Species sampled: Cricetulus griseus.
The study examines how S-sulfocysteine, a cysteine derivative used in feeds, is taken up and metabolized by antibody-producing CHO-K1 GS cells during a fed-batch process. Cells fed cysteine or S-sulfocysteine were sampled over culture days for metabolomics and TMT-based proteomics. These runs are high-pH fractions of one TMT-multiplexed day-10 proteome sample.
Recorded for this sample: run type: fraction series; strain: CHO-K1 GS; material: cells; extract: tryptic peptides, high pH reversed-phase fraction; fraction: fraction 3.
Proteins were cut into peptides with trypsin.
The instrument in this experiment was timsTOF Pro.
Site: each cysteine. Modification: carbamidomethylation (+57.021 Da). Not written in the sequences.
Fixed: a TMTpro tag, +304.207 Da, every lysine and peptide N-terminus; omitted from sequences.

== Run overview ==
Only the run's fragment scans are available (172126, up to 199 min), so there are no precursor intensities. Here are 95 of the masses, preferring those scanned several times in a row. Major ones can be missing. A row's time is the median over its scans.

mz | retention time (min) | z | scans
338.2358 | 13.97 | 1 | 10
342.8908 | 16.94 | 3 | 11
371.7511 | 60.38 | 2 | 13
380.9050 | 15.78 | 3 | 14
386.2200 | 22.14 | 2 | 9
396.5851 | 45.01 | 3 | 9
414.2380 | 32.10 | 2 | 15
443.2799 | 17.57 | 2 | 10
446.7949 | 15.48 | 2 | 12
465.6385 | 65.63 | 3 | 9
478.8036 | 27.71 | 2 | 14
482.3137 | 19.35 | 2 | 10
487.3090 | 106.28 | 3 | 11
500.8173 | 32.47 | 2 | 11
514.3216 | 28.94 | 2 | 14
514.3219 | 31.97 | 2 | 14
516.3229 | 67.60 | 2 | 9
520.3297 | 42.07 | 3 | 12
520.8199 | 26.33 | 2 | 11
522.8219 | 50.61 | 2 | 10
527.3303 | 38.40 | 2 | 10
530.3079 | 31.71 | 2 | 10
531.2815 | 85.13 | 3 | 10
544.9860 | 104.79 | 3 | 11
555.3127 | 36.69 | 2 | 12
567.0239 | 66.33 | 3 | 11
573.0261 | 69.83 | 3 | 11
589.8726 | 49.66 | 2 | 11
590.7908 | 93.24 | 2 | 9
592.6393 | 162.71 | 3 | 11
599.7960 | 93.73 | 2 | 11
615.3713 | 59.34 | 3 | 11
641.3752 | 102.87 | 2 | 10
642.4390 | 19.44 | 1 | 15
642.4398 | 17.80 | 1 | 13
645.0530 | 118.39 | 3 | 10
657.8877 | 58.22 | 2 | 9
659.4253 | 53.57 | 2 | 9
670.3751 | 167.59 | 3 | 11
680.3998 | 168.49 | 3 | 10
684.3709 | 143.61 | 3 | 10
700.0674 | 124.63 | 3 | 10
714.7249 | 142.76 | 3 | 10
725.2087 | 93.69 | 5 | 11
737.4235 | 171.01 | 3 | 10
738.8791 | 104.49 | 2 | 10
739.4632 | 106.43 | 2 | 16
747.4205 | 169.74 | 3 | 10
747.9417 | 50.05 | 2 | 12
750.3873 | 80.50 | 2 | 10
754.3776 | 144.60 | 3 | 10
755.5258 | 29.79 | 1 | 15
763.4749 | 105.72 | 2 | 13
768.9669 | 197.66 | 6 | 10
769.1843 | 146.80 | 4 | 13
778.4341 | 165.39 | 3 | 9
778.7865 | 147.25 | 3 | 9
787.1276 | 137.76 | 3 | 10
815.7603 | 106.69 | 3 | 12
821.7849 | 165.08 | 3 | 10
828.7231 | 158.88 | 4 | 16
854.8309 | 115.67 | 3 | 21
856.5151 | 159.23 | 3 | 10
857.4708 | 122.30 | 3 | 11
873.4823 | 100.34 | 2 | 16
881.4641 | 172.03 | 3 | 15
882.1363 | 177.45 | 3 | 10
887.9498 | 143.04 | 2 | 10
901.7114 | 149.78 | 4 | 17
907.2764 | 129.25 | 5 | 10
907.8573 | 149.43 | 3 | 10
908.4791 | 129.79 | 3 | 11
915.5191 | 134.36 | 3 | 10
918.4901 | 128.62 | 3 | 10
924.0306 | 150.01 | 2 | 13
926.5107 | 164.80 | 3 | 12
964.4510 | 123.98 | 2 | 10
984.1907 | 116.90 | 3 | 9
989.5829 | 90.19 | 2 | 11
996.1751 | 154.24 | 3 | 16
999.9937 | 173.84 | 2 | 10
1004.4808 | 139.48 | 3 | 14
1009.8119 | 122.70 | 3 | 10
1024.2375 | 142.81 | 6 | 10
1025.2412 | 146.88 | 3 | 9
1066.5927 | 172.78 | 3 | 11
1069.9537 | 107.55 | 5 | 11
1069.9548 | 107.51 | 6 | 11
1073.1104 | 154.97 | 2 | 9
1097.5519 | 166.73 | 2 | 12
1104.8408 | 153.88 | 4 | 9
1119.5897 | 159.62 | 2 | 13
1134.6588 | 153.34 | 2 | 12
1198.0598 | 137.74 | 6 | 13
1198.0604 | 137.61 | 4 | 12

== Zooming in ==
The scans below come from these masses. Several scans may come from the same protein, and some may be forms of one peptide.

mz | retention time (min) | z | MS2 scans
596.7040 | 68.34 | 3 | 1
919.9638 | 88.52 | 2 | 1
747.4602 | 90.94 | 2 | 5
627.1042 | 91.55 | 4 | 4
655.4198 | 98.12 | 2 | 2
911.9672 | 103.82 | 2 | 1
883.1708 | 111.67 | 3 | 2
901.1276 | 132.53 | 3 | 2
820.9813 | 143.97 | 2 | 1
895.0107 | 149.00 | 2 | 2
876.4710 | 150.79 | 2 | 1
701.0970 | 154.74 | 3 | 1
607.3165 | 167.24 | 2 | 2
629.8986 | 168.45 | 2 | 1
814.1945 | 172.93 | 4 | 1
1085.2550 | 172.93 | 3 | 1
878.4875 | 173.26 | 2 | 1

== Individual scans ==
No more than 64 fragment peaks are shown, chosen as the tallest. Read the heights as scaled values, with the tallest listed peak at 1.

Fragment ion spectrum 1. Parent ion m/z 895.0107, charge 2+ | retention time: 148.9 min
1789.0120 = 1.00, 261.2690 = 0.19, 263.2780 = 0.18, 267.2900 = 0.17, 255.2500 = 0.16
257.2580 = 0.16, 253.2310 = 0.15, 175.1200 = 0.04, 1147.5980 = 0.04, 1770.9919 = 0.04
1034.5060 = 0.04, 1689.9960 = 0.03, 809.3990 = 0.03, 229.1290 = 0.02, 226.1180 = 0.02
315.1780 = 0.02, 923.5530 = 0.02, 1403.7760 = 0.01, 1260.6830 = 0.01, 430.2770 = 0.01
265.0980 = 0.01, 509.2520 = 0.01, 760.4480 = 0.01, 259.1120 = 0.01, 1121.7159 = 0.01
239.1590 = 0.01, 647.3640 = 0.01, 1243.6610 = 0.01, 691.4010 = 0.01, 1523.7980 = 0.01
Best hit: VDQLTAQLADLAAR
Assignment confidence: 90%
Interpreted peaks: 175.1200 -> y1; 430.2770 -> y4; 647.3640 -> b3; 760.4480 -> b4; 229.1290 -> y2-NH3; 1789.0120 -> prec

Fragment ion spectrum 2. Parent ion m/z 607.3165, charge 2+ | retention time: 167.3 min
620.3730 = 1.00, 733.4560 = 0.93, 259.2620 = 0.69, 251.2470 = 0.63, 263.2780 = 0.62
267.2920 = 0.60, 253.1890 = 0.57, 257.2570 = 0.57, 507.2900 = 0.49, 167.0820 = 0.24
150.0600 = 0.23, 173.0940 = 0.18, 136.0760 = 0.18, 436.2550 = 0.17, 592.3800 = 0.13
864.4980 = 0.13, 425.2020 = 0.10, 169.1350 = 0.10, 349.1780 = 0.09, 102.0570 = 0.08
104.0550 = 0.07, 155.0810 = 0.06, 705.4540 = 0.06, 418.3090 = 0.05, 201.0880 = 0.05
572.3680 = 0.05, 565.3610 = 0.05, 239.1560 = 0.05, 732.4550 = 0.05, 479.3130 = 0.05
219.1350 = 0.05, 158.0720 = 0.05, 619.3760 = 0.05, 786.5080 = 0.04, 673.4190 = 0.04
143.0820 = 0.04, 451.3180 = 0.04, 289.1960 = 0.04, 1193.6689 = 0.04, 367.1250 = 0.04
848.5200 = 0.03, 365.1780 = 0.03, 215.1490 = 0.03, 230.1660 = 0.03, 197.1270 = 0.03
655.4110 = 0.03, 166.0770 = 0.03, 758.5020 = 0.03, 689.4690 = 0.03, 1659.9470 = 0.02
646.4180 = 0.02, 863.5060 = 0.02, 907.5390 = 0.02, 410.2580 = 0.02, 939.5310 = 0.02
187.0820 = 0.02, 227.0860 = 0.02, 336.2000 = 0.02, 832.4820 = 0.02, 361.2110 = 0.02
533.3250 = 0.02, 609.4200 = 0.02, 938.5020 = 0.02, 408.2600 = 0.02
Best hit: MALLMAEM
Assignment confidence: 98%
Interpreted peaks: 150.0600 -> y1; 436.2550 -> b1; 507.2900 -> b2; 620.3730 -> b3; 733.4560 -> b4; 864.4980 -> b5; 408.2600 -> a1; 592.3800 -> a3; 104.0550 -> immonium M

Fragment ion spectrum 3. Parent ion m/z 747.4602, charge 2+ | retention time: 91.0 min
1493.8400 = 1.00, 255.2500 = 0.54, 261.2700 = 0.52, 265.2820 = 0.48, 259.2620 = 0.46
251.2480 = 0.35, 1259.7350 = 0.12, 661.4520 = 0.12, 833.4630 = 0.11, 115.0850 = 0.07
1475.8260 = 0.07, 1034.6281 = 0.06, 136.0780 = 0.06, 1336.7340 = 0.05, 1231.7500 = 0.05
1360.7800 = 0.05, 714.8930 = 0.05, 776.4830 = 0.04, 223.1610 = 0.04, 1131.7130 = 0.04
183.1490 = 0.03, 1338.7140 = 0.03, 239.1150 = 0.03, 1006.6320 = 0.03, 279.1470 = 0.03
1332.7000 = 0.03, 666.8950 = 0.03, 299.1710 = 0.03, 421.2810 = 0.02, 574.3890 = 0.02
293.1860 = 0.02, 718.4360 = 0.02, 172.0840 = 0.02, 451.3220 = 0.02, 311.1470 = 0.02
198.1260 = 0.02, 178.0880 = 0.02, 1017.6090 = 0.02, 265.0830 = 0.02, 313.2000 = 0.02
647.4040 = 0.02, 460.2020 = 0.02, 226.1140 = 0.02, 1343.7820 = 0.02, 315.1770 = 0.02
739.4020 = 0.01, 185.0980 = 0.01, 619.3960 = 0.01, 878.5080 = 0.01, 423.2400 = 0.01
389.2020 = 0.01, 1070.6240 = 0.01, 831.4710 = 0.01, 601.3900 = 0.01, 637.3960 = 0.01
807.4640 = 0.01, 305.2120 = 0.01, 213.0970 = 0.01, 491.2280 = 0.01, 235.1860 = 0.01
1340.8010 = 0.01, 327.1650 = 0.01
Best hit: TQLADPIK
Assignment confidence: 90%
Interpreted peaks: 451.3220 -> y1; 661.4520 -> y3; 776.4830 -> y4; 647.4040 -> b3; 718.4360 -> b4; 833.4630 -> b5; 305.2120 -> tag ion

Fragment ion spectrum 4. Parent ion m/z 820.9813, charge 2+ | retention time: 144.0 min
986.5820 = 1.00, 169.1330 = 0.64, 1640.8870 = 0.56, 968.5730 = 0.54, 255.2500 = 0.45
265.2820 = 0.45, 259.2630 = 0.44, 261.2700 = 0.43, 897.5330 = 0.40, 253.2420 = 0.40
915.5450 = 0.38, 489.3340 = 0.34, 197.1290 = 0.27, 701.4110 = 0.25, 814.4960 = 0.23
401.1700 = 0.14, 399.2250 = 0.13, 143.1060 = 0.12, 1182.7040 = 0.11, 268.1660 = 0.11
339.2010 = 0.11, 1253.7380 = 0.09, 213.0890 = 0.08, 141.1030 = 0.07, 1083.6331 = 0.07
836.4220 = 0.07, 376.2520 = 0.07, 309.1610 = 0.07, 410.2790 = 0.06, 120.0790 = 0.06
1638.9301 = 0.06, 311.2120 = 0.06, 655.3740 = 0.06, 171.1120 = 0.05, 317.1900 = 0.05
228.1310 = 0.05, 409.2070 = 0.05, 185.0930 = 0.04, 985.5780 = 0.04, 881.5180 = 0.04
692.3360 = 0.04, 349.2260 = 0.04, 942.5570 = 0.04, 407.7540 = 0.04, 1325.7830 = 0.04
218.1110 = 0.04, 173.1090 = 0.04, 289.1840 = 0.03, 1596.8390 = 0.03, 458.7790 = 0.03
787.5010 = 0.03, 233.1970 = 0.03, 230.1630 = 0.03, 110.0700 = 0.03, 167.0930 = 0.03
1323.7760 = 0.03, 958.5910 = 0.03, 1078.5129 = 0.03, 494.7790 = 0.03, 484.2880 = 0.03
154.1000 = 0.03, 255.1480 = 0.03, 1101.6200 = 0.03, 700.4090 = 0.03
Best hit: AIPDLTAPVAAVQA
Assignment confidence: 99%
Interpreted peaks: 218.1110 -> y2; 655.3740 -> y7; 376.2520 -> b1; 489.3340 -> b2; 701.4110 -> b4; 814.4960 -> b5; 915.5450 -> b6; 986.5820 -> b7; 1083.6331 -> b8; 1182.7040 -> b9; 1253.7380 -> b10; 897.5330 -> b6-H2O; 968.5730 -> b7-H2O; 958.5910 -> a7; 268.1660 -> internal APV; 339.2010 -> internal APVA

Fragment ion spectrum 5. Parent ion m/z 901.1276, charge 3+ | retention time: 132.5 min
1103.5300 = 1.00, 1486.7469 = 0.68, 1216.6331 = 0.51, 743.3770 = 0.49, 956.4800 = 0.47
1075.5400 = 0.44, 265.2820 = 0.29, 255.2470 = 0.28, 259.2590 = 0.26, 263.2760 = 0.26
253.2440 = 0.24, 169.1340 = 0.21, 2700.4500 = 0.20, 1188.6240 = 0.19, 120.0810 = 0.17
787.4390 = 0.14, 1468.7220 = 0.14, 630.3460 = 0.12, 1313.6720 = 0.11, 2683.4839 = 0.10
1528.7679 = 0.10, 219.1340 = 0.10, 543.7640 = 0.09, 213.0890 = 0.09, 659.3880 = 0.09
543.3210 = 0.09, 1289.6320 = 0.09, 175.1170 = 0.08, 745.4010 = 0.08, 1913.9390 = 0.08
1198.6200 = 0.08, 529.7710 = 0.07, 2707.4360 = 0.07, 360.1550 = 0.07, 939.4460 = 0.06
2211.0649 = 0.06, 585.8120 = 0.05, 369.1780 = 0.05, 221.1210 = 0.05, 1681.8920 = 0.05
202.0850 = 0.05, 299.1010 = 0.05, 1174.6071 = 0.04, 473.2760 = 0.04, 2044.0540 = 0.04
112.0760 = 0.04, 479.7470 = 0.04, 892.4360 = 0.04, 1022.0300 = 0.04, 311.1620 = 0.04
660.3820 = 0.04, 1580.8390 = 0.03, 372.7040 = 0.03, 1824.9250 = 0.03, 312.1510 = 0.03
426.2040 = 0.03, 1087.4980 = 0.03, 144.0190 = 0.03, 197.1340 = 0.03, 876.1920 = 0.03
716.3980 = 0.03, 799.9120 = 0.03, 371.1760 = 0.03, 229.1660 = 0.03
Best hit: THSNPDFLPVDNCLQSVLGQR
Assignment confidence: 99%
Interpreted peaks: 175.1170 -> y1; 473.2760 -> y4; 659.3880 -> y6; 787.4390 -> y7; 1174.6071 -> y10; 1289.6320 -> y11; 743.3770 -> y13++; 799.9120 -> y14++; 543.3210 -> b2; 630.3460 -> b3; 372.7040 -> b4++; 956.4800 -> b6; 1103.5300 -> b7; 1216.6331 -> b8; 1313.6720 -> b9; 1468.7220 -> y13-NH3; 1580.8390 -> y14-H2O; 939.4460 -> b6-NH3; 543.7640 -> b7-NH3++; 1198.6200 -> b8-H2O; 892.4360 -> b13-H2O++; 2211.0649 -> b17-H2O; 213.0890 -> internal PD; 360.1550 -> internal PDF; 120.0810 -> immonium F

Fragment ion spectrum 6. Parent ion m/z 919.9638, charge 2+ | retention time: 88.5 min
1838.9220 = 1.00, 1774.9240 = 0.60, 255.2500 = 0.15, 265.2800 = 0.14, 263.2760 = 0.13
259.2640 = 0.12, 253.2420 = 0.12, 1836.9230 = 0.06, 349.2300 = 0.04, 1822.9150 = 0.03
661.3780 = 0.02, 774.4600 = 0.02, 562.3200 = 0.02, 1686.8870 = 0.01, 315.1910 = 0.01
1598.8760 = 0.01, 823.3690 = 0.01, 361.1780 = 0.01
Best hit: AGEVINQPM[Oxidation]MMAAR
Assignment confidence: 35%
Lower-ranked matches: AGEVINQPMMM[Oxidation]AAR, probability 25%; AGEVINQPMM[Oxidation]MAAR, probability 25%
Interpreted peaks, assuming the first: 823.3690 -> y7; 562.3200 -> b3; 661.3780 -> b4; 774.4600 -> b5; 1838.9220 -> prec

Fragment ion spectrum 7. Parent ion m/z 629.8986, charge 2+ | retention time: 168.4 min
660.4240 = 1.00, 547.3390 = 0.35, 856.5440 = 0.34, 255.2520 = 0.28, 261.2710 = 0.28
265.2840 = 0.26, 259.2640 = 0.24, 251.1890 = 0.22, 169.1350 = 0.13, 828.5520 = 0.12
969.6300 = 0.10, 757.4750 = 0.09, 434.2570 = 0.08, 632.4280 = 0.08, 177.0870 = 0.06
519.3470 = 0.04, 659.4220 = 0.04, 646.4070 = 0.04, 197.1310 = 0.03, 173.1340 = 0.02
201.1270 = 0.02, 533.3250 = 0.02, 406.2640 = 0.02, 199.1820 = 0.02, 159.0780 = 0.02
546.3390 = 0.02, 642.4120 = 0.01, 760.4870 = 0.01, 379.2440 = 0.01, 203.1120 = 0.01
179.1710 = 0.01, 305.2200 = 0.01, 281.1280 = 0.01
Best hit: ELLPVLISA
Assignment confidence: 99%
Interpreted peaks: 177.0870 -> y2; 434.2570 -> b1; 547.3390 -> b2; 660.4240 -> b3; 757.4750 -> b4; 856.5440 -> b5; 969.6300 -> b6; 159.0780 -> y2-H2O; 642.4120 -> b3-H2O; 406.2640 -> a1; 519.3470 -> a2; 632.4280 -> a3; 828.5520 -> a5

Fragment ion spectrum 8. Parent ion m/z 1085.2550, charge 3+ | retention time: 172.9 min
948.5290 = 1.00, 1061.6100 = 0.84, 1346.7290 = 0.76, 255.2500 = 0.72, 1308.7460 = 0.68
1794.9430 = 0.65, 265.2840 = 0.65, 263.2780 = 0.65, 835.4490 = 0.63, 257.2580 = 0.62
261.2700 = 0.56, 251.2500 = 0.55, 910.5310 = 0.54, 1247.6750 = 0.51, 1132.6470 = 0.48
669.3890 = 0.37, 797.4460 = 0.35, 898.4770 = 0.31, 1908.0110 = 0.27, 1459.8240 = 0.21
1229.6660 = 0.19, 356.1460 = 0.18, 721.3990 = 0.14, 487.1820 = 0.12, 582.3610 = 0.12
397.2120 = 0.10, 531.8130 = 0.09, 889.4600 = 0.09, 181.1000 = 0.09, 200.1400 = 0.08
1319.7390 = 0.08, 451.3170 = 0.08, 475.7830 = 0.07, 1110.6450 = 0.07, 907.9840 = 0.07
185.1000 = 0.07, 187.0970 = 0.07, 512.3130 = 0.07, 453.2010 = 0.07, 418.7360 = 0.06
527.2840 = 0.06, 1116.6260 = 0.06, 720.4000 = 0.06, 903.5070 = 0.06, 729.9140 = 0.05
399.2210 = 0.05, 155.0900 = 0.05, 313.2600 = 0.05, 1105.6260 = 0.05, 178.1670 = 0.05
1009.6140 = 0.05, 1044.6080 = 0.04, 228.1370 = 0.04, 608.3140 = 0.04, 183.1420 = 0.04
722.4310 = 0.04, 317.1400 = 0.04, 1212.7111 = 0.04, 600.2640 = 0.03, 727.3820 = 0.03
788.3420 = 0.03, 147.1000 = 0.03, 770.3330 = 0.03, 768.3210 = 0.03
Best hit: TDSINILADVLPEEMPTTVLQSMK
Assignment confidence: 99%
Interpreted peaks: 451.3170 -> y1; 582.3610 -> y2; 669.3890 -> y3; 797.4460 -> y4; 910.5310 -> y5; 1110.6450 -> y7; 1308.7460 -> y9; 720.4000 -> y10++; 1908.0110 -> y14; 608.3140 -> b3; 721.3990 -> b4; 835.4490 -> b5; 948.5290 -> b6; 1061.6100 -> b7; 1132.6470 -> b8; 1247.6750 -> b9; 1346.7290 -> b10; 1459.8240 -> b11; 889.4600 -> y13-NH3++; 1229.6660 -> b9-H2O; 356.1460 -> internal PEE; 399.2210 -> internal LADV; 487.1820 -> internal PEEM

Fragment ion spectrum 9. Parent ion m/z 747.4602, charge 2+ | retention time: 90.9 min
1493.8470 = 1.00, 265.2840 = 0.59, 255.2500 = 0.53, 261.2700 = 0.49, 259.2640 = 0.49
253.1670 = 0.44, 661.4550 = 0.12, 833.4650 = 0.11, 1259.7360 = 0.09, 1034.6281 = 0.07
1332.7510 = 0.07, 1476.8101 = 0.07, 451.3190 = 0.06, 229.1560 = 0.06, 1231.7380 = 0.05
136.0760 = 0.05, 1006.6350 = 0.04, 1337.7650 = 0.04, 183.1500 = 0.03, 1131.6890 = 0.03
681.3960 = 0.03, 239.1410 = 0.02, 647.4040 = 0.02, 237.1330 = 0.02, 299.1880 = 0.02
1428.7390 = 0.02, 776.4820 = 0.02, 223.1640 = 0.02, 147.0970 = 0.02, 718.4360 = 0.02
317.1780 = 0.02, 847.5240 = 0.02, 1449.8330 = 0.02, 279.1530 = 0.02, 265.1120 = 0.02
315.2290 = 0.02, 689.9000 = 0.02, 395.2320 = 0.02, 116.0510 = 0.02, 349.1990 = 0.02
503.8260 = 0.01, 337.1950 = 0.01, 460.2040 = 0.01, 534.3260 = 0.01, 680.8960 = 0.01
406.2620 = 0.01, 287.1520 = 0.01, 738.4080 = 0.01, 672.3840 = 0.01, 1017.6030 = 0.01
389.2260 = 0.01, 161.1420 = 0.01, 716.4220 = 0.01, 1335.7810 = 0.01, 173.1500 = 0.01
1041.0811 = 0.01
Same precursor as scan 3 and at about the same time. Recurring here: that scan's b3, b4, b5, y1, y3 and y4.
Best hit: TQLADPIK
Assignment confidence: 90%
Interpreted peaks: 451.3190 -> y1; 661.4550 -> y3; 776.4820 -> y4; 847.5240 -> y5; 406.2620 -> b1; 534.3260 -> b2; 647.4040 -> b3; 718.4360 -> b4; 833.4650 -> b5

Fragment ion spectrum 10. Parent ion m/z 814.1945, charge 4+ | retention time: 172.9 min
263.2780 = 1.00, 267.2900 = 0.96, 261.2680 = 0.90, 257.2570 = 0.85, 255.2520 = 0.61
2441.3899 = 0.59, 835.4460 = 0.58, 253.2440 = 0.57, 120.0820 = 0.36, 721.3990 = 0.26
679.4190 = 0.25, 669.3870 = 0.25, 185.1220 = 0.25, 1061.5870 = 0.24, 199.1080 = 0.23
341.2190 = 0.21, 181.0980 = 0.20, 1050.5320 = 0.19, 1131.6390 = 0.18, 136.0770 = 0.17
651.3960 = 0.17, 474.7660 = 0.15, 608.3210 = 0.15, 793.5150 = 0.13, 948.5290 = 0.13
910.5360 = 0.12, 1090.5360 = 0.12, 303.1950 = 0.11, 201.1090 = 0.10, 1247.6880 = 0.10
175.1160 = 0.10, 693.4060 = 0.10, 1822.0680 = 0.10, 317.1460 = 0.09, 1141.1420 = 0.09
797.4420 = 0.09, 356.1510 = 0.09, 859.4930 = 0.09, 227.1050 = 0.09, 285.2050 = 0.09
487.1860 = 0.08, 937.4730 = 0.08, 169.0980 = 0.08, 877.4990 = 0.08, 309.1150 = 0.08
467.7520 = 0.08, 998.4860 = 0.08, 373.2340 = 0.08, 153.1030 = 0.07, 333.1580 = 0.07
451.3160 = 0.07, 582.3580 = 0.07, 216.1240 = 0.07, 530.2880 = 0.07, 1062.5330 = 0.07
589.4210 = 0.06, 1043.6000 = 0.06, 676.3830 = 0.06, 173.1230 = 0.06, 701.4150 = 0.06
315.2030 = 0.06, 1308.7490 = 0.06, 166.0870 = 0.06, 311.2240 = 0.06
Same neutral mass as scan 8, in a different charge state and at about the same time. Recurring here: that scan's b6, b9, y1, y2, y3, y4, y5 and y9.
Best hit: TDSINILADVLPEEMPTTVLQSMK
Assignment confidence: 90%
Interpreted peaks: 451.3160 -> y1; 582.3580 -> y2; 669.3870 -> y3; 797.4420 -> y4; 910.5360 -> y5; 1308.7490 -> y9; 608.3210 -> b3; 721.3990 -> b4; 835.4460 -> b5; 948.5290 -> b6; 1247.6880 -> b9; 1043.6000 -> b7-H2O; 693.4060 -> a4

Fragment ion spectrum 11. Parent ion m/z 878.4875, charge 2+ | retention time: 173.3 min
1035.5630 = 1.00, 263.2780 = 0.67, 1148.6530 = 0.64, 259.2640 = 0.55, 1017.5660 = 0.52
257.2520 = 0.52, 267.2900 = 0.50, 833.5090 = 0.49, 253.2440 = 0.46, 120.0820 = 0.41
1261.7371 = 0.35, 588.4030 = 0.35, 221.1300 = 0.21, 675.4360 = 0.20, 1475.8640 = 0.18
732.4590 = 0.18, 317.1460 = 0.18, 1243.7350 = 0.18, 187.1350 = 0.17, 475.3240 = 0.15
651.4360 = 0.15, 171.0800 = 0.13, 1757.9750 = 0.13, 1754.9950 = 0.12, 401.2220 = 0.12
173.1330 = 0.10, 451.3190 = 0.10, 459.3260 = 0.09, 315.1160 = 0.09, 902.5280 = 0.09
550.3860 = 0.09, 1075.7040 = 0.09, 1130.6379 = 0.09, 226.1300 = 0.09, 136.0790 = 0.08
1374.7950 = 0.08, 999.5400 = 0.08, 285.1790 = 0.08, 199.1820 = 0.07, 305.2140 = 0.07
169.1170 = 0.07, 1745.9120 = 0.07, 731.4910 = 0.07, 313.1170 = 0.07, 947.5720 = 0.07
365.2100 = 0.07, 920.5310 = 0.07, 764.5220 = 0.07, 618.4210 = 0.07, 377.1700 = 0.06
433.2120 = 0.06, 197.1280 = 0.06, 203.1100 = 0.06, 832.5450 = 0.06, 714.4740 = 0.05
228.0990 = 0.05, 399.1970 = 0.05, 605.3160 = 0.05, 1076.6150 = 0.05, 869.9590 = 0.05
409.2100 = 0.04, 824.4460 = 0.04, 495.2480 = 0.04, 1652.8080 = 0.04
Best hit: GILSGTSDLLLTFD
Assignment confidence: 99%
Interpreted peaks: 495.2480 -> y4; 475.3240 -> b2; 588.4030 -> b3; 675.4360 -> b4; 732.4590 -> b5; 833.5090 -> b6; 920.5310 -> b7; 1035.5630 -> b8; 1148.6530 -> b9; 1261.7371 -> b10; 1374.7950 -> b11; 1475.8640 -> b12; 902.5280 -> b7-H2O; 1017.5660 -> b8-H2O; 1130.6379 -> b9-H2O; 1243.7350 -> b10-H2O; 120.0820 -> immonium F; 305.2140 -> tag ion

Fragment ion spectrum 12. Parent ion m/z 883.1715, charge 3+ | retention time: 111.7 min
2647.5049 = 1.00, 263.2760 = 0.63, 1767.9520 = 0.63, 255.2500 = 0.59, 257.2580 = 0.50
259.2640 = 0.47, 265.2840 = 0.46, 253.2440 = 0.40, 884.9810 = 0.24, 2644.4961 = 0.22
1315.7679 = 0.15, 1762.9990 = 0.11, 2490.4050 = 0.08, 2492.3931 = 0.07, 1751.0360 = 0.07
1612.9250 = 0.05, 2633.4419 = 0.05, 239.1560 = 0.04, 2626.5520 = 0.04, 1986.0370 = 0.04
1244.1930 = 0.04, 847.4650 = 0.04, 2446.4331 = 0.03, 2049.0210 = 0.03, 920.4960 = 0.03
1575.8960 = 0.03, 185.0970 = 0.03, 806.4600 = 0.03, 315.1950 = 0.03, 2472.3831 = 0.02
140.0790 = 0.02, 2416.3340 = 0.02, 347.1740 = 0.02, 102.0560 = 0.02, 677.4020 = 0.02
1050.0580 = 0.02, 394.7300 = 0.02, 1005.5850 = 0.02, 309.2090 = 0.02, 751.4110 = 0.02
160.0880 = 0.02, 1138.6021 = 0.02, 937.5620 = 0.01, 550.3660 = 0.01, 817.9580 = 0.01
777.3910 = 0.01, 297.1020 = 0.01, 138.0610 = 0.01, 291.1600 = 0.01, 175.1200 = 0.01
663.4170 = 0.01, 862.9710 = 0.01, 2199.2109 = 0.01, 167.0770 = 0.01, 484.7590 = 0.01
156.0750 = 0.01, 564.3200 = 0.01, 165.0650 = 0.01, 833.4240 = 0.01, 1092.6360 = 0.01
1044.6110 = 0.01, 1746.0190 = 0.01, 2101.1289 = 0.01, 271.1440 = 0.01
Best hit: TLASENIPSLPPGGELASKR with an M+2 precursor
Assignment confidence: 25%
Lower-ranked matches: TLASEN[Deamidated]IPSLPPGGELASKR with an M+1 precursor, probability 15%
Interpreted peaks, assuming the first: 175.1200 -> y1; 1315.7679 -> y10; 1612.9250 -> y13; 677.4020 -> b4; 806.4600 -> b5; 920.4960 -> b6; 1767.9520 -> b15; 102.0560 -> immonium E

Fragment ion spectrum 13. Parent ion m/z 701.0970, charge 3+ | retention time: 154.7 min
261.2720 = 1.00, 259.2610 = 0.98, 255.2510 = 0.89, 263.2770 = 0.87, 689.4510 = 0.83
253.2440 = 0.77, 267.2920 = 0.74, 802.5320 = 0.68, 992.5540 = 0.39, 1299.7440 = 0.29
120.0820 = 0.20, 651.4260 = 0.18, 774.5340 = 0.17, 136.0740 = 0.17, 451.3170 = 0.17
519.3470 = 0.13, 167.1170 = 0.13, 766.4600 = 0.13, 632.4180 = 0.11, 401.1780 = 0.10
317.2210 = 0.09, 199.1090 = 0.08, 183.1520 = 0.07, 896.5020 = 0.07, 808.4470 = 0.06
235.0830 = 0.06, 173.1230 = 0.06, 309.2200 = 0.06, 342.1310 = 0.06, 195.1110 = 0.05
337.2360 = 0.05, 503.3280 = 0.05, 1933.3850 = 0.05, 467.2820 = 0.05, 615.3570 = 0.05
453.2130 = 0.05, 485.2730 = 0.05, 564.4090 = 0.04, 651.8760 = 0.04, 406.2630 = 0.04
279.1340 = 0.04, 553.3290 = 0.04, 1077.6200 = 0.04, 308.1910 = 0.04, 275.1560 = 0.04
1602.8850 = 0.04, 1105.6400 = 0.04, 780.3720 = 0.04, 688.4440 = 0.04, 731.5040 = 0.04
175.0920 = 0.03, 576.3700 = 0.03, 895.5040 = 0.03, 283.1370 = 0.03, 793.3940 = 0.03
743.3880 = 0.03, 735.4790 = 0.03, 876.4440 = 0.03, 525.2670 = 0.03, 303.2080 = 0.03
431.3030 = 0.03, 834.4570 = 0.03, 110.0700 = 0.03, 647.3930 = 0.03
Best hit: TLLGLPPLPEDSIK
Assignment confidence: 99%
Interpreted peaks: 451.3170 -> y1; 564.4090 -> y2; 651.4260 -> y3; 766.4600 -> y4; 895.5040 -> y5; 992.5540 -> y6; 1105.6400 -> y7; 553.3290 -> y7++; 1299.7440 -> y9; 406.2630 -> b1; 519.3470 -> b2; 632.4180 -> b3; 689.4510 -> b4; 802.5320 -> b5; 317.2210 -> y3-H2O++; 774.5340 -> a5; 342.1310 -> internal PED

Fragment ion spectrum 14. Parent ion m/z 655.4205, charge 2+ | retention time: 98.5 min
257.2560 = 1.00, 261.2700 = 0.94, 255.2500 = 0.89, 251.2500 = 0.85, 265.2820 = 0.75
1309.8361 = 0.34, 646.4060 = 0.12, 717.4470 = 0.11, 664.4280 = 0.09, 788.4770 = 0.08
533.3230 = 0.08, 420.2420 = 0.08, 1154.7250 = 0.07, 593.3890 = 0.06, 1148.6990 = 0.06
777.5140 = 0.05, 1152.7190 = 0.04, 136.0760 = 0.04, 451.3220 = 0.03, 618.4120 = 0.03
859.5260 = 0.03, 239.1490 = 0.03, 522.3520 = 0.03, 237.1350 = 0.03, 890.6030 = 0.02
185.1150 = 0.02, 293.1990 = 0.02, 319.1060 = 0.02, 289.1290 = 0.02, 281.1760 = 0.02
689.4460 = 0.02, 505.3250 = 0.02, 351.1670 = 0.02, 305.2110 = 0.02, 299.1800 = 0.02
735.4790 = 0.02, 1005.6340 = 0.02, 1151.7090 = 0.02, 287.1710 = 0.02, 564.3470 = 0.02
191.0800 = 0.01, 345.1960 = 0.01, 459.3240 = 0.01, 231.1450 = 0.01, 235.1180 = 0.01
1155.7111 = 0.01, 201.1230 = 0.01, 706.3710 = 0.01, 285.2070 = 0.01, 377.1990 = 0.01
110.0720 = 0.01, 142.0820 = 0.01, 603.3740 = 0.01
Best hit: DIIAAAK
Assignment confidence: 70%
Lower-ranked matches: DLLAAAK, probability 20%
Interpreted peaks, assuming the first: 451.3220 -> y1; 522.3520 -> y2; 593.3890 -> y3; 664.4280 -> y4; 777.5140 -> y5; 890.6030 -> y6; 420.2420 -> b1; 533.3230 -> b2; 646.4060 -> b3; 717.4470 -> b4; 788.4770 -> b5; 859.5260 -> b6; 505.3250 -> a2; 618.4120 -> a3; 689.4460 -> a4; 1309.8361 -> prec; 305.2110 -> tag ion

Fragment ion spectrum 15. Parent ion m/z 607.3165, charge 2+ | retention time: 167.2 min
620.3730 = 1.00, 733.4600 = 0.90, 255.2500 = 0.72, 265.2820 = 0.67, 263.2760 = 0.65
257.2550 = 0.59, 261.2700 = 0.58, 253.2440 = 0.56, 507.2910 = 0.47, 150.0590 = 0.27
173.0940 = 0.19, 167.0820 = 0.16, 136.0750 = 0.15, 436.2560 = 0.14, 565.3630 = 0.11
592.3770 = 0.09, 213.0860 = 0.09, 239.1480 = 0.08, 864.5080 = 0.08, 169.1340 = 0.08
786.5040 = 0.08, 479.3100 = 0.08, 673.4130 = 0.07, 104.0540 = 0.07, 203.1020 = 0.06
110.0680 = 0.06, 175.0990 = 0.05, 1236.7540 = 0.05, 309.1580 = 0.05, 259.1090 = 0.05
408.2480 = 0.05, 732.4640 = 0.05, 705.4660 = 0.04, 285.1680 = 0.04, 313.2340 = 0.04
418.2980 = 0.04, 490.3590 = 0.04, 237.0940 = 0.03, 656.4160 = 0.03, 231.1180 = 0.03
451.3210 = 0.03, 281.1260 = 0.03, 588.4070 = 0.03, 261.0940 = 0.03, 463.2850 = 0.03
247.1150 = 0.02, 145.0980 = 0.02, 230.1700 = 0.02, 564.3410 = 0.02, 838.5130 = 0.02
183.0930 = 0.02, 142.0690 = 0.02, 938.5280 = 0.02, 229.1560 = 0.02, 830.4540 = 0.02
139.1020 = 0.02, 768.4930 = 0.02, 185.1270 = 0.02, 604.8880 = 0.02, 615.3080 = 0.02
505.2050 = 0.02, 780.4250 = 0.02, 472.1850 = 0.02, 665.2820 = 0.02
Same precursor as scan 2 and at about the same time. Shared peaks include that scan's b1, b2, b3, b4, b5 and y1.
Best hit: MALLMAEM
Assignment confidence: 98%
Interpreted peaks: 150.0590 -> y1; 436.2560 -> b1; 507.2910 -> b2; 620.3730 -> b3; 733.4600 -> b4; 864.5080 -> b5; 261.0940 -> y2-H2O; 592.3770 -> a3; 705.4660 -> a4; 104.0540 -> immonium M

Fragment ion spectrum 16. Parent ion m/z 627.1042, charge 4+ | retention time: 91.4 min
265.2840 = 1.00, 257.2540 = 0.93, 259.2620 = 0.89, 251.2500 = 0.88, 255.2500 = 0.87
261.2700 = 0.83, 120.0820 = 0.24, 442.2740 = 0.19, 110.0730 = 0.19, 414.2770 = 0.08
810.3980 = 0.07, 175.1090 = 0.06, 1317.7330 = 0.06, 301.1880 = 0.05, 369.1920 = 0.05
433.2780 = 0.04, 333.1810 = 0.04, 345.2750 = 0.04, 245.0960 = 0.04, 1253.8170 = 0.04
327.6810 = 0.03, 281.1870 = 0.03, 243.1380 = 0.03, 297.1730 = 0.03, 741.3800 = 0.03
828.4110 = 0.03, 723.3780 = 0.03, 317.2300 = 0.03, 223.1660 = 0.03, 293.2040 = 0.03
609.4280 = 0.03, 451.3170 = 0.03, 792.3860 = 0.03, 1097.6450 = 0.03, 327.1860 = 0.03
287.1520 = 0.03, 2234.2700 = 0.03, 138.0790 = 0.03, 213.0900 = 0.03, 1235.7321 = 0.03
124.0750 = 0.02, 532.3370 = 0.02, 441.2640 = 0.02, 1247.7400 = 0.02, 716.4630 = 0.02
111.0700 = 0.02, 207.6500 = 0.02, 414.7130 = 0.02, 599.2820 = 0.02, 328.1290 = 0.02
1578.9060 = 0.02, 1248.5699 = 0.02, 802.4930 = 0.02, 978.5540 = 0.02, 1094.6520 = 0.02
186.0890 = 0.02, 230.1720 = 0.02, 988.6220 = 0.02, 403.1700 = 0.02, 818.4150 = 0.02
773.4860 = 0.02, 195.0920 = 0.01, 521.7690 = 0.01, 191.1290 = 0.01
Best hit: HPDSSVNFAEFSKK
Assignment confidence: 90%
Interpreted peaks: 451.3170 -> y1; 1578.9060 -> y8; 442.2740 -> b1; 327.6810 -> b3++; 741.3800 -> b4; 828.4110 -> b5; 414.7130 -> b5++; 723.3780 -> b4-H2O; 810.3980 -> b5-H2O; 414.2770 -> a1; 110.0730 -> immonium H; 120.0820 -> immonium F

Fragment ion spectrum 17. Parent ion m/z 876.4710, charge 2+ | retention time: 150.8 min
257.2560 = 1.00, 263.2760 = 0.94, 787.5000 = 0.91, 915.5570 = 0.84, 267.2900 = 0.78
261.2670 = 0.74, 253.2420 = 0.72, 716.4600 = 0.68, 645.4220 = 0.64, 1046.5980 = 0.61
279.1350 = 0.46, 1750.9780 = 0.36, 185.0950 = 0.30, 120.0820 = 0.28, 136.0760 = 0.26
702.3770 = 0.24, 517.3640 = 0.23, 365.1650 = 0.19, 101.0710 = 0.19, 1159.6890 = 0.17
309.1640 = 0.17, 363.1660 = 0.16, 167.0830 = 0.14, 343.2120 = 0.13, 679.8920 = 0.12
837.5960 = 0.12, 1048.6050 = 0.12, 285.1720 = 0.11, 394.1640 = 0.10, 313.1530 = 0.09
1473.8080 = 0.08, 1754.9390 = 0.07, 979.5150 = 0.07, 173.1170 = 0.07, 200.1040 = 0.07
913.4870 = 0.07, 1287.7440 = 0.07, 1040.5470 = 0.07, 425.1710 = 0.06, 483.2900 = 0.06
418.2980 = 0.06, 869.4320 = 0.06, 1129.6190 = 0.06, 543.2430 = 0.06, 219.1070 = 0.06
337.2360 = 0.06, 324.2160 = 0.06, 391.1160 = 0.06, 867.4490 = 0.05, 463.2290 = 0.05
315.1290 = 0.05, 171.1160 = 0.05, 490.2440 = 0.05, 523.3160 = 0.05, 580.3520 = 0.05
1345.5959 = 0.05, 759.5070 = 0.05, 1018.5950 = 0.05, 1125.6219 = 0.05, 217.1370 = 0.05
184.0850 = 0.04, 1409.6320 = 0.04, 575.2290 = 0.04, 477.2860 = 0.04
Best hit: LVQAAQMLQADPY
Assignment confidence: 99%
Interpreted peaks: 279.1350 -> y2; 394.1640 -> y3; 418.2980 -> b1; 517.3640 -> b2; 645.4220 -> b3; 716.4600 -> b4; 787.5000 -> b5; 915.5570 -> b6; 1046.5980 -> b7; 1159.6890 -> b8; 1287.7440 -> b9; 1473.8080 -> b11; 759.5070 -> a5; 867.4490 -> prec-H2O++; 315.1290 -> internal QAD; 101.0710 -> immonium Q; 136.0760 -> immonium Y

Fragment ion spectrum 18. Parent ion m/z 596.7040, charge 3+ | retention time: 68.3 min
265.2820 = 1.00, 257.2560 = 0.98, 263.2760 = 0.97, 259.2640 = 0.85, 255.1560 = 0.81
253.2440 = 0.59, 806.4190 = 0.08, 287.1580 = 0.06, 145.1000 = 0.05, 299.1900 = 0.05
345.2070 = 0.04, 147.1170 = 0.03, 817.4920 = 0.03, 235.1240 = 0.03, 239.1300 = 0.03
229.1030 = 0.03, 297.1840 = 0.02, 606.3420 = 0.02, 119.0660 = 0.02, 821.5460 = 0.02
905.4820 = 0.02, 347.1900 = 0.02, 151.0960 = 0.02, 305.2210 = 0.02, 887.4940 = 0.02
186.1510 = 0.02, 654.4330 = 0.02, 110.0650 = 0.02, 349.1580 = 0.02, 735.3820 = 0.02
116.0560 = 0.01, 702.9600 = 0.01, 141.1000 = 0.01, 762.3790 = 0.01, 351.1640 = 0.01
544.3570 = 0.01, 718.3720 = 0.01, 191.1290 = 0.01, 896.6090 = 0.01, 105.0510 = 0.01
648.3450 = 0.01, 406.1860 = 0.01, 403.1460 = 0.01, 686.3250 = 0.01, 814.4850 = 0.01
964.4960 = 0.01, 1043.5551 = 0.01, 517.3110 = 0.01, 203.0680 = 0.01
Best hit: VSDEAVKK
Assignment confidence: 90%
Interpreted peaks: 606.3420 -> b3; 735.3820 -> b4; 806.4190 -> b5; 905.4820 -> b6; 887.4940 -> b6-H2O

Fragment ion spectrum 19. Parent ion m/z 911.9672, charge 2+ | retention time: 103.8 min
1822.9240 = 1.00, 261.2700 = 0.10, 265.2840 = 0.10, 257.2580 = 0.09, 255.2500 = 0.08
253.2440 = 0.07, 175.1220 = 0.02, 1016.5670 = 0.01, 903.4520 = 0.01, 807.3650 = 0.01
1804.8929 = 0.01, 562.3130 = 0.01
Best hit: AGEVINQPMMMAAR
Assignment confidence: 60%
Interpreted peaks: 175.1220 -> y1; 807.3650 -> y7; 562.3130 -> b3; 1016.5670 -> b7; 903.4520 -> prec-NH3++; 1822.9240 -> prec

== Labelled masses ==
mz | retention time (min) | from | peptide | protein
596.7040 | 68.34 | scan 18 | VSDEAVKK | a variant or close relative of Ppm1a
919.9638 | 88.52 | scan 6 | AGEVINQPM[Oxidation]MMAAR (site uncertain) | Vcl
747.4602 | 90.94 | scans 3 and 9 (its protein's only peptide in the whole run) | TQLADPIK | Dhrs9 (rests on one peptide)
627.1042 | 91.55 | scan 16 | HPDSSVNFAEFSKK | Hmgb2
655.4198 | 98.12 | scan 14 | DIIAAAK (I or L uncertain) | Vcl
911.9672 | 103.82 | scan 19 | AGEVINQPMMMAAR (uncertain) | Vcl, if the peptide is right
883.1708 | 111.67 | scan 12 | TLASENIPSLPPGGELASKR with an M+2 precursor (only a guess) | Ppm1a, if the peptide is right
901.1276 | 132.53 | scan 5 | THSNPDFLPVDNCLQSVLGQR | Strip1
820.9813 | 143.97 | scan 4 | AIPDLTAPVAAVQA | Vcl
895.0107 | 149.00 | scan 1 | VDQLTAQLADLAAR | Vcl
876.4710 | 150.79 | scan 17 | LVQAAQMLQADPY | Vcl
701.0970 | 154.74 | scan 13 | TLLGLPPLPEDSIK | Strip1
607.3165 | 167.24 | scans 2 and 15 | MALLMAEM | Vcl
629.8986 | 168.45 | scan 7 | ELLPVLISA | Vcl
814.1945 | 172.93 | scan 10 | TDSINILADVLPEEMPTTVLQSMK | Strip1
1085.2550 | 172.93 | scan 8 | TDSINILADVLPEEMPTTVLQSMK | Strip1
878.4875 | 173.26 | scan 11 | GILSGTSDLLLTFD | Vcl

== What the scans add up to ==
- Scans 1, 2, 4, 6, 7, 11, 14, 15 and 17: 8 peptides of Vinculin (Vcl, A0A8C2MQX8). These scans cover residues 36-49, 88-100, 114-127, 200-208, 548-561, 890-903, 986-992 and 994-1001 of its 1134 residues. Scan 19 may belong here too.
- Scans 5, 8, 10 and 13: 3 peptides of Striatin-interacting protein 1 (Strip1, A0A9J7J9C3). These scans cover residues 325-338, 551-574 and 798-818 of its 849 residues.